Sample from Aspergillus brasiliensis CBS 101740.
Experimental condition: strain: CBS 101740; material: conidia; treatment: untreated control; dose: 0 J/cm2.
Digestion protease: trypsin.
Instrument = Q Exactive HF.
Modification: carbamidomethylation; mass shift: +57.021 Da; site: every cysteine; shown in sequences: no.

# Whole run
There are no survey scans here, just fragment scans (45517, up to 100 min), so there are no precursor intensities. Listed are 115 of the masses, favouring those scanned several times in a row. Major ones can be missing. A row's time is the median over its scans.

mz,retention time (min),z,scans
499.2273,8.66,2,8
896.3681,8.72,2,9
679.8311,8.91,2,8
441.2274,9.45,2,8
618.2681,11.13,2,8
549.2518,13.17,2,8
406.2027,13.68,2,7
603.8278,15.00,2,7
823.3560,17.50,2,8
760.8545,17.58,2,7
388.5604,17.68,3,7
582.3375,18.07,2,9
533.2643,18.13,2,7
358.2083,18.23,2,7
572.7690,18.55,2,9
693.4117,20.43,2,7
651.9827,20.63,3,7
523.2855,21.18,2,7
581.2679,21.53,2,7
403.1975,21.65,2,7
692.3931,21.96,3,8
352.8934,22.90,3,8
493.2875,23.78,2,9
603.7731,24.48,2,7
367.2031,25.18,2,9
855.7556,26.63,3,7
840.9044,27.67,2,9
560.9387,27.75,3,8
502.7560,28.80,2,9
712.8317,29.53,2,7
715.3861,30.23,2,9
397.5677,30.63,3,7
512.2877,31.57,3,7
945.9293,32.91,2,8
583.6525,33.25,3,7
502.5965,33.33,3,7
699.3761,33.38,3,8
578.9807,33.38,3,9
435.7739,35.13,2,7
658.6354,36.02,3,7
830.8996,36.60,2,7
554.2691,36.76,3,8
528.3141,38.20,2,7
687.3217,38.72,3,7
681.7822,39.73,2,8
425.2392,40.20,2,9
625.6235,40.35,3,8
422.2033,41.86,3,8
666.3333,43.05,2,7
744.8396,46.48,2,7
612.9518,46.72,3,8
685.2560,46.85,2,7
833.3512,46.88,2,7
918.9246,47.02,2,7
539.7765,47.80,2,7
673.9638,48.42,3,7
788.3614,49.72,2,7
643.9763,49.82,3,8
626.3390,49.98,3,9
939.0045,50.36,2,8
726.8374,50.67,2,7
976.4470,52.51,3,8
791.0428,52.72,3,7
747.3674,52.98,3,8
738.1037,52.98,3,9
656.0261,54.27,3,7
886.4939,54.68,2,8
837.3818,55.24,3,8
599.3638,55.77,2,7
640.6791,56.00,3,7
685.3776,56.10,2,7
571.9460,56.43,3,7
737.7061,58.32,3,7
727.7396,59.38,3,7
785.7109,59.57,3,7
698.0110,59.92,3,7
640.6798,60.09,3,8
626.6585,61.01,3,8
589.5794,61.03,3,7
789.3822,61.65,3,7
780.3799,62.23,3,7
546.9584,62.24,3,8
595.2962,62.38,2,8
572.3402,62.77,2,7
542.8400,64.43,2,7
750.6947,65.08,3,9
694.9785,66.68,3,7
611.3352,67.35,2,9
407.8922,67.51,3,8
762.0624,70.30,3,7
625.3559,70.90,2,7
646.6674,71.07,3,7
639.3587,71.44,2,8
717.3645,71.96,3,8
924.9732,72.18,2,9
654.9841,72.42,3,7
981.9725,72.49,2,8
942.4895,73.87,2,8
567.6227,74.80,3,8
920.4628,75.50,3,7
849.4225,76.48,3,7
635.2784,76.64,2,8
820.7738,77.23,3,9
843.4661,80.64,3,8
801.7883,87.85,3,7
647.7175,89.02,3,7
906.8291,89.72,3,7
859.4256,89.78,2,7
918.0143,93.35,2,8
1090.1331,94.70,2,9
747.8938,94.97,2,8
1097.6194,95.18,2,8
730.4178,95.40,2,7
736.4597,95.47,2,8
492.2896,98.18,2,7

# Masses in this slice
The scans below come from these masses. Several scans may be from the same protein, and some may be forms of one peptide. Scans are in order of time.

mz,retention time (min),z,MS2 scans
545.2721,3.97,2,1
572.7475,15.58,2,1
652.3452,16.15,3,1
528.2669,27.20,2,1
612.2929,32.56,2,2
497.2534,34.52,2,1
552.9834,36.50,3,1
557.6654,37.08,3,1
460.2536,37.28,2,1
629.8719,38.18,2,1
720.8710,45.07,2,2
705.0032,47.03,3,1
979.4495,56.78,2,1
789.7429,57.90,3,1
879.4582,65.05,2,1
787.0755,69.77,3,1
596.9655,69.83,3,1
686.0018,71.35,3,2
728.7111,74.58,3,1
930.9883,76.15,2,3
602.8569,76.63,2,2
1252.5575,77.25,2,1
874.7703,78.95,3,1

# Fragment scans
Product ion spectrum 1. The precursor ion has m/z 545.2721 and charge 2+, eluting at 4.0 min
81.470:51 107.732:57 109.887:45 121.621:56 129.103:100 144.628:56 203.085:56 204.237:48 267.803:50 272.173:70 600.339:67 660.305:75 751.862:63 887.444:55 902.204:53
Fragment annotation: {"272.173": "y2", "600.339": "y5", "203.085": "b2", "887.444": "y8"}
Top hit: AMESAAKEPR
Match confidence: probable, 90%
From: SWIRM domain-containing protein (ASPBRDRAFT_54213, A0A1L9UKW2)

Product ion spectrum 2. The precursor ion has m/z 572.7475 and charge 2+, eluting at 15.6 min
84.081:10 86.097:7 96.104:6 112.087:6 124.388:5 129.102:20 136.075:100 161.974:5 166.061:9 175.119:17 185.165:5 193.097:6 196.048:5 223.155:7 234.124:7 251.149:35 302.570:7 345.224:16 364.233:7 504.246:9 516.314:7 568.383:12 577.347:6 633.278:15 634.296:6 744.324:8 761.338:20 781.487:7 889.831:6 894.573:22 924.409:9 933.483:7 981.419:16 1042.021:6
Fragment annotation: {"136.075": "imm. Y", "761.338": "y6", "175.119": "y1", "981.419": "y8", "633.278": "y5", "504.246": "y4", "924.409": "y7", "744.324": "y6-NH3", "112.087": "imm. R-NH3", "193.097": "a2"}
Top hit: YGYQEEAER
Match confidence: confident, 99%
From: Trehalase (ASPBRDRAFT_120012, A0A1L9US54)
Probable co-eluting peptide: LHLVNPPVKK, 2+, precursor 572.86. Ions: b2 251.149, b3 364.233, y5 568.383, b5 577.347, y7 781.487, y8 894.573

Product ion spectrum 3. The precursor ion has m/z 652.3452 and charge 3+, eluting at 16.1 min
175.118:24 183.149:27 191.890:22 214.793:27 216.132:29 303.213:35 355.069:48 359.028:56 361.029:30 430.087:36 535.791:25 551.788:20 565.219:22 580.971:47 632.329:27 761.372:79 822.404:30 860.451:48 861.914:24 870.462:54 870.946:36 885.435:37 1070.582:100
Fragment annotation: {"1070.582": "y9", "761.372": "y6", "870.462": "y17^2+", "860.451": "y7", "885.435": "b10", "303.213": "y2", "216.132": "b2", "632.329": "y5", "535.791": "y9^2+", "175.118": "y1"}
Top hit: SKPAAGSTNAPLVEAEEKR
Match confidence: probable, 90%
From: Sm protein B (ASPBRDRAFT_44216, A0A1L9UHW6)

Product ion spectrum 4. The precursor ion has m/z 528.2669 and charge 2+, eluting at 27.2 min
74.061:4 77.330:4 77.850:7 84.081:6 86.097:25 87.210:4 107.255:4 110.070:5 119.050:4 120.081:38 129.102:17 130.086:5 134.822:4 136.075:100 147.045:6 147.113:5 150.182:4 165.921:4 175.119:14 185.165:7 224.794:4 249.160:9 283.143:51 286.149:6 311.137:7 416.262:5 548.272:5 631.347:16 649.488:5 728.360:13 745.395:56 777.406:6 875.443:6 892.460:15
Fragment annotation: {"136.075": "imm. Y", "745.395": "y6", "283.143": "a2", "120.081": "imm. F", "86.097": "imm. L/I", "631.347": "y5", "892.460": "y7", "175.119": "y1", "728.360": "y6-NH3", "311.137": "b2", "875.443": "y7-NH3", "286.149": "y2-NH3", "416.262": "y3", "74.061": "imm. T"}
Top hit: YFNTNIQR
Match confidence: confident, 99%
From: RNA helicase (ASPBRDRAFT_47350, A0A1L9U831)

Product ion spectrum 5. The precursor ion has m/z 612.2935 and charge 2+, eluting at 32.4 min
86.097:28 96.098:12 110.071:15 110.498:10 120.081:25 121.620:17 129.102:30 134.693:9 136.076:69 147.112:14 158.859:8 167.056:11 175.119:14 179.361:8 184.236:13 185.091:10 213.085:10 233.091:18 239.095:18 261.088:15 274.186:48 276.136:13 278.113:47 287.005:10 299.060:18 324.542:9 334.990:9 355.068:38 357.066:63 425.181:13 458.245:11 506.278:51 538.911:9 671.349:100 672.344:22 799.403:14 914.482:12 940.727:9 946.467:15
Fragment annotation: {"671.349": "y7", "136.076": "imm. Y", "274.186": "y2", "278.113": "b2", "120.081": "imm. F", "946.467": "y9", "261.088": "b2-NH3", "175.119": "y1", "799.403": "y8", "425.181": "b3", "276.136": "internal FQ"}
Top hit: YNFQPAGGDVR
Match confidence: confident, 99%
From: SWIRM domain-containing protein (ASPBRDRAFT_54213, A0A1L9UKW2)

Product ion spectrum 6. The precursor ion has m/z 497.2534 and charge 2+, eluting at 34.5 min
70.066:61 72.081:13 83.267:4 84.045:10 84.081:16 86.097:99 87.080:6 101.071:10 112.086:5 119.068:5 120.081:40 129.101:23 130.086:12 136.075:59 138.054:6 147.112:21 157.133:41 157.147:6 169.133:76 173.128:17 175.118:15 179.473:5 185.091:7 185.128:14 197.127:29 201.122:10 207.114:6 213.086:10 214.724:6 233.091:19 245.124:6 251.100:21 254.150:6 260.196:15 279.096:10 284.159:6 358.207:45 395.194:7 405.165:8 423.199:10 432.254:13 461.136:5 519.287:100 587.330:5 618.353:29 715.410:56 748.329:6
Fragment annotation: {"519.287": "y5", "86.097": "imm. L/I", "169.133": "internal PV-CO", "70.066": "imm. P", "136.075": "imm. Y", "715.410": "y7", "358.207": "y7^2+", "618.353": "y6", "197.127": "internal PV", "251.100": "a2", "173.128": "internal LS-CO", "175.118": "y1", "432.254": "y4", "72.081": "imm. V", "201.122": "internal LS", "279.096": "b2", "213.086": "internal DP", "185.091": "internal DP-CO", "245.124": "y2-NH3", "284.159": "internal PVS", "112.086": "imm. R-NH3"}
Top hit: YDPVSGLSR
Match confidence: confident, 99%
From: Trehalase (ASPBRDRAFT_120012, A0A1L9US54)

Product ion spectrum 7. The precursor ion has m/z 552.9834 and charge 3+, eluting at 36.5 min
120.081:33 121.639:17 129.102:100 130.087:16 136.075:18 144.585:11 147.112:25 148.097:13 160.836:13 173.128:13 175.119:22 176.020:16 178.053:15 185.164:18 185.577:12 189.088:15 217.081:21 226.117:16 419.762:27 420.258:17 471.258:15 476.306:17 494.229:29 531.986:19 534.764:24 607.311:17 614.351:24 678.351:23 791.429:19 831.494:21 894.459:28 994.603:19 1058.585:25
Fragment annotation: {"129.102": "y1-H2O", "494.229": "y4", "147.112": "y1", "1058.585": "y10", "614.351": "y6-CH4SO", "678.351": "y6", "791.429": "y7", "607.311": "y5", "130.087": "y1-NH3", "471.258": "b4"}
Top hit: KLNDKPGLLALAM(ox)EK
Match confidence: confident, 99%
From: Trehalase (ASPBRDRAFT_120012, A0A1L9US54)

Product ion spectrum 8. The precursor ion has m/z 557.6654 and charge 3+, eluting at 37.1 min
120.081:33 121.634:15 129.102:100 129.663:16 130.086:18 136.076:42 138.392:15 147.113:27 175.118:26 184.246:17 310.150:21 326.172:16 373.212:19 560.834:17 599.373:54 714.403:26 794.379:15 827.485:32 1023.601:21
Fragment annotation: {"129.102": "y1-H2O", "599.373": "y5", "827.485": "y7", "147.113": "y1", "714.403": "y6", "1023.601": "y9", "310.150": "internal AHT", "130.086": "y1-NH3", "560.834": "y10^2+", "326.172": "internal IDP"}
Top hit: KIAHTPPVIDPILEK
Match confidence: probable, 90%
From: Dienelactone hydrolase domain-containing protein (ASPBRDRAFT_135409, A0A1L9U7C7)

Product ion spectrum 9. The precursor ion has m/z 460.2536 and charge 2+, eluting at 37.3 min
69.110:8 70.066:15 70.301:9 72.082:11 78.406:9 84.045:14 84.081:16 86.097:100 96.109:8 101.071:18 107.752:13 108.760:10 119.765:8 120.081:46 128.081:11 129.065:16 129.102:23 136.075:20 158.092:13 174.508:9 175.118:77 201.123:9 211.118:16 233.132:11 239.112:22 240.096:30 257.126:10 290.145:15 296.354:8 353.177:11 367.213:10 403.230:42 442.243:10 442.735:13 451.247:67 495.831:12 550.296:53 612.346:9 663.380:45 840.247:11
Fragment annotation: {"86.097": "imm. L/I", "175.118": "y1", "451.247": "prec-H2O^2+", "550.296": "y4", "120.081": "imm. F", "663.380": "y5", "403.230": "y3", "240.096": "b2-NH3", "239.112": "b2-H2O", "101.071": "a1", "290.145": "y2", "84.045": "imm. Q-NH3", "158.092": "y1-NH3", "353.177": "b3-NH3", "257.126": "b2", "612.346": "b5-H2O"}
Top hit: QQLFLDR
Match confidence: confident, 99%
From: SWIRM domain-containing protein (ASPBRDRAFT_54213, A0A1L9UKW2)

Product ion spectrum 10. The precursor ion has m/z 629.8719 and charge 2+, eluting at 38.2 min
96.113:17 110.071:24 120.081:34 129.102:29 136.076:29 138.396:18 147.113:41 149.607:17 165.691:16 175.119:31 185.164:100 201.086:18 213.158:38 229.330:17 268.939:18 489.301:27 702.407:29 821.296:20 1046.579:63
Fragment annotation: {"185.164": "a2", "1046.579": "y10", "147.113": "y1", "213.158": "b2", "129.102": "y1-H2O", "702.407": "y6", "489.301": "y4"}
Top hit: LVSSAVNVTLQK
Match confidence: probable, 90%
From: SWIRM domain-containing protein (ASPBRDRAFT_54213, A0A1L9UKW2)

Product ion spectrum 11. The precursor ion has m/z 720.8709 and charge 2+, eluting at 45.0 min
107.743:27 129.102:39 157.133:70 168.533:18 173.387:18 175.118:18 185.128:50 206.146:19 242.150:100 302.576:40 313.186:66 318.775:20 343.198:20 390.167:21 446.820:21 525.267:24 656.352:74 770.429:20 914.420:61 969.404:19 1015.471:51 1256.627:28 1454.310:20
Fragment annotation: {"242.150": "b3", "157.133": "a2", "313.186": "b4", "914.420": "y7", "1015.471": "y8", "185.128": "b2", "129.102": "y1-H2O", "525.267": "y4", "390.167": "internal PYE", "343.198": "internal GAIT"}
Top hit: ALGAITPYETYNK
Match confidence: confident, 99%
From: Trehalase (ASPBRDRAFT_120012, A0A1L9US54)

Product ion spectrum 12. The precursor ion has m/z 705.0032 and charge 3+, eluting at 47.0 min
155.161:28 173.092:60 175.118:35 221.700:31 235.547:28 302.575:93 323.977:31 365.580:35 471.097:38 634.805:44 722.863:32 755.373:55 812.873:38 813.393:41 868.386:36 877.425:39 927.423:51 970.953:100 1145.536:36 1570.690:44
Fragment annotation: {"970.953": "y16^2+", "173.092": "b2", "755.373": "y12^2+", "634.805": "y10^2+", "175.118": "y1"}
Top hit: TASTQDIQFESSSVWDRR
Match confidence: possible, 60%
From: Trehalase (ASPBRDRAFT_120012, A0A1L9US54), if the peptide is right

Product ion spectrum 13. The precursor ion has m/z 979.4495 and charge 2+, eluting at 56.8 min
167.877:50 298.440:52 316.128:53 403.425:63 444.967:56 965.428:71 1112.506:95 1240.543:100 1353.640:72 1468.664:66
Fragment annotation: {"1240.543": "y10", "1112.506": "y9", "1353.640": "y11", "965.428": "y8", "1468.664": "y12"}
Top hit: TASTQDIQFESSSVWDR at M+1
Match confidence: probable, 90%
From: Trehalase (ASPBRDRAFT_120012, A0A1L9US54)

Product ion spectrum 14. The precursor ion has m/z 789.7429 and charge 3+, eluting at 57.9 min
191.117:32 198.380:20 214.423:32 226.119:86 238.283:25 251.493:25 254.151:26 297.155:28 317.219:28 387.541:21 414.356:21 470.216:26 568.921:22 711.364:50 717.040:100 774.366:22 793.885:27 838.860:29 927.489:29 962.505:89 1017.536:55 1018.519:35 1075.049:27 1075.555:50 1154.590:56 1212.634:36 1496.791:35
Fragment annotation: {"717.040": "y19^3+", "962.505": "y17^2+", "1154.590": "y10", "1017.536": "y9", "1075.555": "y19^2+ isotope", "1496.791": "y13", "191.117": "a2", "297.155": "internal APQ", "317.219": "y3", "1075.049": "y19^2+"}
Top hit: FAPQANEITLQHEELTVEGIK
Match confidence: probable, 90%
From: RNA helicase (ASPBRDRAFT_47350, A0A1L9U831)

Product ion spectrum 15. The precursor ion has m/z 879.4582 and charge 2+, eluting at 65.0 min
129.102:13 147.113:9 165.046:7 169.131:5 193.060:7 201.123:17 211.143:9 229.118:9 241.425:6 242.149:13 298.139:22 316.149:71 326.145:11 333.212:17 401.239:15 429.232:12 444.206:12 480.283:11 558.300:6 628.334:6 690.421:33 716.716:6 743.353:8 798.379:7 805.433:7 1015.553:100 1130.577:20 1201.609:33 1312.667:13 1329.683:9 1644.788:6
Fragment annotation: {"1015.553": "y9", "316.149": "b3", "690.421": "y6", "1201.609": "y11", "298.139": "b3-H2O", "1130.577": "y10", "333.212": "y3", "201.123": "b2", "401.239": "a4", "1312.667": "y12-NH3", "242.149": "internal LQ", "129.102": "y1-H2O", "429.232": "b4", "444.206": "internal SDLQ", "480.283": "y4", "326.145": "internal PNN", "147.113": "y1", "211.143": "internal PL", "229.118": "internal DL", "1329.683": "y12", "743.353": "b7", "628.334": "b6"}
Top hit: LSDLQADPNNPLFSVK
Match confidence: confident, 99%
From: RNA helicase (ASPBRDRAFT_47350, A0A1L9U831)

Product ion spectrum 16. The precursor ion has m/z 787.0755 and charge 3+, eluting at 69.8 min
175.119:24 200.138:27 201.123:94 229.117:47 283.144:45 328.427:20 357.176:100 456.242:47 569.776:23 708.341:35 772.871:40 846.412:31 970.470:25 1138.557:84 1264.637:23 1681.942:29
Fragment annotation: {"357.176": "b3", "201.123": "a2", "1138.557": "y10", "456.242": "b4", "229.117": "b2", "772.871": "y14^2+", "846.412": "y15^2+", "970.470": "y8", "569.776": "y10^2+"}
Top hit: DIQVVLFSATFPAHVHEYASK
Match confidence: probable, 90%
From: RNA helicase (ASPBRDRAFT_47350, A0A1L9U831)

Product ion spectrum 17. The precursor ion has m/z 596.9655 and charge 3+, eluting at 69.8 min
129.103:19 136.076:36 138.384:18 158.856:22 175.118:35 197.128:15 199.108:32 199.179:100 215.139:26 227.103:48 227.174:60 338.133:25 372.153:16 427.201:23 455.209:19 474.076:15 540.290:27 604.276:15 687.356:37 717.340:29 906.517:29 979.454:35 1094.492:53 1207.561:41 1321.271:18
Fragment annotation: {"199.179": "a2", "227.174": "b2", "1094.492": "y8", "227.103": "internal EP", "1207.561": "y9", "687.356": "y5", "136.076": "imm. Y", "979.454": "y7", "175.118": "y1", "199.108": "internal EP-CO", "717.340": "y11^2+", "540.290": "y4", "427.201": "y3", "455.209": "internal PELD"}
Top hit: ILEPELDEYFLHDR
Match confidence: confident, 99%
From: Trehalase (ASPBRDRAFT_120012, A0A1L9US54)

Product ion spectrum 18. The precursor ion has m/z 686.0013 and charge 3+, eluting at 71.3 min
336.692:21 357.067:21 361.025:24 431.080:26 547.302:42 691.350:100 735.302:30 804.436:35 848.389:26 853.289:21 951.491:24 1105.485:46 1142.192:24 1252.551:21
Fragment annotation: {"691.350": "y7", "1105.485": "b9", "547.302": "y5", "804.436": "y8", "735.302": "b6", "848.389": "b7", "951.491": "y9", "1252.551": "b10"}
Top hit: SFNRDDIQEFLGSGFPAR
Match confidence: probable, 90%
From: Trehalase (ASPBRDRAFT_120012, A0A1L9US54)

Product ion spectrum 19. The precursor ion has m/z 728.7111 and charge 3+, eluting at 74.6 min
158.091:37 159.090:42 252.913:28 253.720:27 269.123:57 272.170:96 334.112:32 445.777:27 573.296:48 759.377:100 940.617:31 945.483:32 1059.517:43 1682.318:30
Fragment annotation: {"759.377": "y6", "272.170": "y2", "269.123": "b3-H2O", "573.296": "y5", "159.090": "imm. W", "158.091": "a2", "945.483": "y8"}
Top hit: NATLAAIKEYYSVWTAEPR at M+1
Match confidence: possible, 60%
From: Trehalase (ASPBRDRAFT_120012, A0A1L9US54), if the peptide is right

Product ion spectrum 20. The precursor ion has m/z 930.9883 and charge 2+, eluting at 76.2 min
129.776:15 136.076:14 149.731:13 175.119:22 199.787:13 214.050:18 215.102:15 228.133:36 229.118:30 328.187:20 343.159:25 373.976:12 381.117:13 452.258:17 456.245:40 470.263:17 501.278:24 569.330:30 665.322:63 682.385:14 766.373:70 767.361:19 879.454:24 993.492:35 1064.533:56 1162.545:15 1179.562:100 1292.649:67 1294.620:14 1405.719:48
Fragment annotation: {"1179.562": "y10", "766.373": "y6", "1292.649": "y11", "665.322": "y5", "1064.533": "y9", "1405.719": "y12", "456.245": "b4", "228.133": "internal VQ", "993.492": "y8", "569.330": "b5", "229.118": "b2", "343.159": "internal DVQ", "879.454": "y7", "175.119": "y1", "328.187": "b3", "470.263": "internal QLLD", "1162.545": "y10-NH3", "215.102": "internal DV", "136.076": "imm. Y"}
Top hit: LDVQLLDANITPEYTR
Match confidence: confident, 99%
From: Trehalase (ASPBRDRAFT_120012, A0A1L9US54)

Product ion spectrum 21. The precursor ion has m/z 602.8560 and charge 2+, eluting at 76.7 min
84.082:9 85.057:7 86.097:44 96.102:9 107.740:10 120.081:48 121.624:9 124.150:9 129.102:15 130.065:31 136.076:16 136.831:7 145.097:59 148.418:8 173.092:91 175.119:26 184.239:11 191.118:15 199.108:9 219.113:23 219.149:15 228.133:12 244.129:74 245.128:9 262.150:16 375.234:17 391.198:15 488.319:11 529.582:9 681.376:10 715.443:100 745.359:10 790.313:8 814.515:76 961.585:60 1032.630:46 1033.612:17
Fragment annotation: {"715.443": "y6", "173.092": "b2", "814.515": "y7", "244.129": "b3", "961.585": "y8", "145.097": "a2", "120.081": "imm. F", "1032.630": "y9", "86.097": "imm. L/I", "175.119": "y1", "219.113": "internal AF", "375.234": "y3", "262.150": "y2", "191.118": "internal AF-CO", "391.198": "b4", "228.133": "internal LN", "488.319": "y4", "245.128": "y2-NH3"}
Top hit: TAAFVLNILSR
Match confidence: confident, 99%
From: RNA helicase (ASPBRDRAFT_47350, A0A1L9U831)

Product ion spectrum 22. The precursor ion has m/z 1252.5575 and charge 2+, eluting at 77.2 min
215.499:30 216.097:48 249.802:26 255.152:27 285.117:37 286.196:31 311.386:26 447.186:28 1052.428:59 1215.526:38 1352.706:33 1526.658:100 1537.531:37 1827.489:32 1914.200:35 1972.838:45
Fragment annotation: {"1526.658": "y13", "216.097": "b2", "1972.838": "y17", "1215.526": "y10", "285.117": "b3-H2O", "447.186": "internal DPFS"}
Top hit: NTSLDPFSDPDVYYGDEDNIAR at M+1
Match confidence: possible, 60%
From: Trehalase (ASPBRDRAFT_120012, A0A1L9US54), if the peptide is right

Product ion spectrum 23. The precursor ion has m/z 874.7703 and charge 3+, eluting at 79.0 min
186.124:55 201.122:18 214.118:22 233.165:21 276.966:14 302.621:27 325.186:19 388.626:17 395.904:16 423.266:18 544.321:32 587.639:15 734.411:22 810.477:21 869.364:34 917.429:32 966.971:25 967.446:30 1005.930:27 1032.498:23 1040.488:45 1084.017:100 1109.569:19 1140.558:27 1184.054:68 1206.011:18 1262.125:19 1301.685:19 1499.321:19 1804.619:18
Fragment annotation: {"1084.017": "y17^2+", "1184.054": "y19^2+", "1040.488": "y16^2+", "917.429": "y14^2+", "544.321": "y4", "1140.558": "y18^2+", "966.971": "y15^2+", "1032.498": "y8", "1262.125": "y21^2+", "325.186": "b4-H2O", "201.122": "internal SI"}
Top hit: VGVSISFVSNREEWEMLDQIQR
Match confidence: probable, 90%
From: RNA helicase (ASPBRDRAFT_47350, A0A1L9U831)

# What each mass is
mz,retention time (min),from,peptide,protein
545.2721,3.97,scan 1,AMESAAKEPR,SWIRM domain-containing protein (A0A1L9UKW2)
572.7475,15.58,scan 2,YGYQEEAER,Trehalase (A0A1L9US54)
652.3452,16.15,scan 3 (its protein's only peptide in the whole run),SKPAAGSTNAPLVEAEEKR,Sm protein B (A0A1L9UHW6) (rests on one peptide)
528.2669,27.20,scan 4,YFNTNIQR,RNA helicase (A0A1L9U831)
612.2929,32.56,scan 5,YNFQPAGGDVR,SWIRM domain-containing protein (A0A1L9UKW2)
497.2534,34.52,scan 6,YDPVSGLSR,Trehalase (A0A1L9US54)
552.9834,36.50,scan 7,KLNDKPGLLALAM(ox)EK,Trehalase (A0A1L9US54)
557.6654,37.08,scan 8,KIAHTPPVIDPILEK,Dienelactone hydrolase domain-containing protein (A0A1L9U7C7)
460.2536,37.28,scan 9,QQLFLDR,SWIRM domain-containing protein (A0A1L9UKW2)
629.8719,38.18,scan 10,LVSSAVNVTLQK,SWIRM domain-containing protein (A0A1L9UKW2)
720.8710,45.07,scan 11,ALGAITPYETYNK,Trehalase (A0A1L9US54)
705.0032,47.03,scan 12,TASTQDIQFESSSVWDRR (uncertain),"Trehalase (A0A1L9US54), if the peptide is right"
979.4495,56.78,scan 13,TASTQDIQFESSSVWDR at M+1,Trehalase (A0A1L9US54)
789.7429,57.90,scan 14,FAPQANEITLQHEELTVEGIK,RNA helicase (A0A1L9U831)
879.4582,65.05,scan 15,LSDLQADPNNPLFSVK,RNA helicase (A0A1L9U831)
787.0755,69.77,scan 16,DIQVVLFSATFPAHVHEYASK,RNA helicase (A0A1L9U831)
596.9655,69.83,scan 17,ILEPELDEYFLHDR,Trehalase (A0A1L9US54)
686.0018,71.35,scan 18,SFNRDDIQEFLGSGFPAR,Trehalase (A0A1L9US54)
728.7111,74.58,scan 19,NATLAAIKEYYSVWTAEPR at M+1 (uncertain),"Trehalase (A0A1L9US54), if the peptide is right"
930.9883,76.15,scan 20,LDVQLLDANITPEYTR,Trehalase (A0A1L9US54)
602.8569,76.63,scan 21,TAAFVLNILSR,RNA helicase (A0A1L9U831)
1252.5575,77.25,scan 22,NTSLDPFSDPDVYYGDEDNIAR at M+1 (uncertain),"Trehalase (A0A1L9US54), if the peptide is right"
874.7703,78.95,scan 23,VGVSISFVSNREEWEMLDQIQR,RNA helicase (A0A1L9U831)

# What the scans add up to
- Scans 1, 5, 9 and 10: 4 peptides of SWIRM domain-containing protein (ASPBRDRAFT_54213, A0A1L9UKW2). These scans cover residues 326-335, 591-602, 629-635 and 677-687 of its 705 residues.
- Scans 2, 6, 7, 11, 13, 17, 18 and 20: 8 peptides of Trehalase (ASPBRDRAFT_120012, A0A1L9US54). These scans cover residues 46-63, 228-258, 381-389, 433-446, 502-518, 627-635 and 710-722 of its 729 residues. Scans 12, 19 and 22 may belong here too.
- Scans 4, 14, 15, 16, 21 and 23: 6 peptides of RNA helicase (ASPBRDRAFT_47350, A0A1L9U831). These scans cover residues 59-74, 127-137, 252-293 and 426-455 of its 482 residues.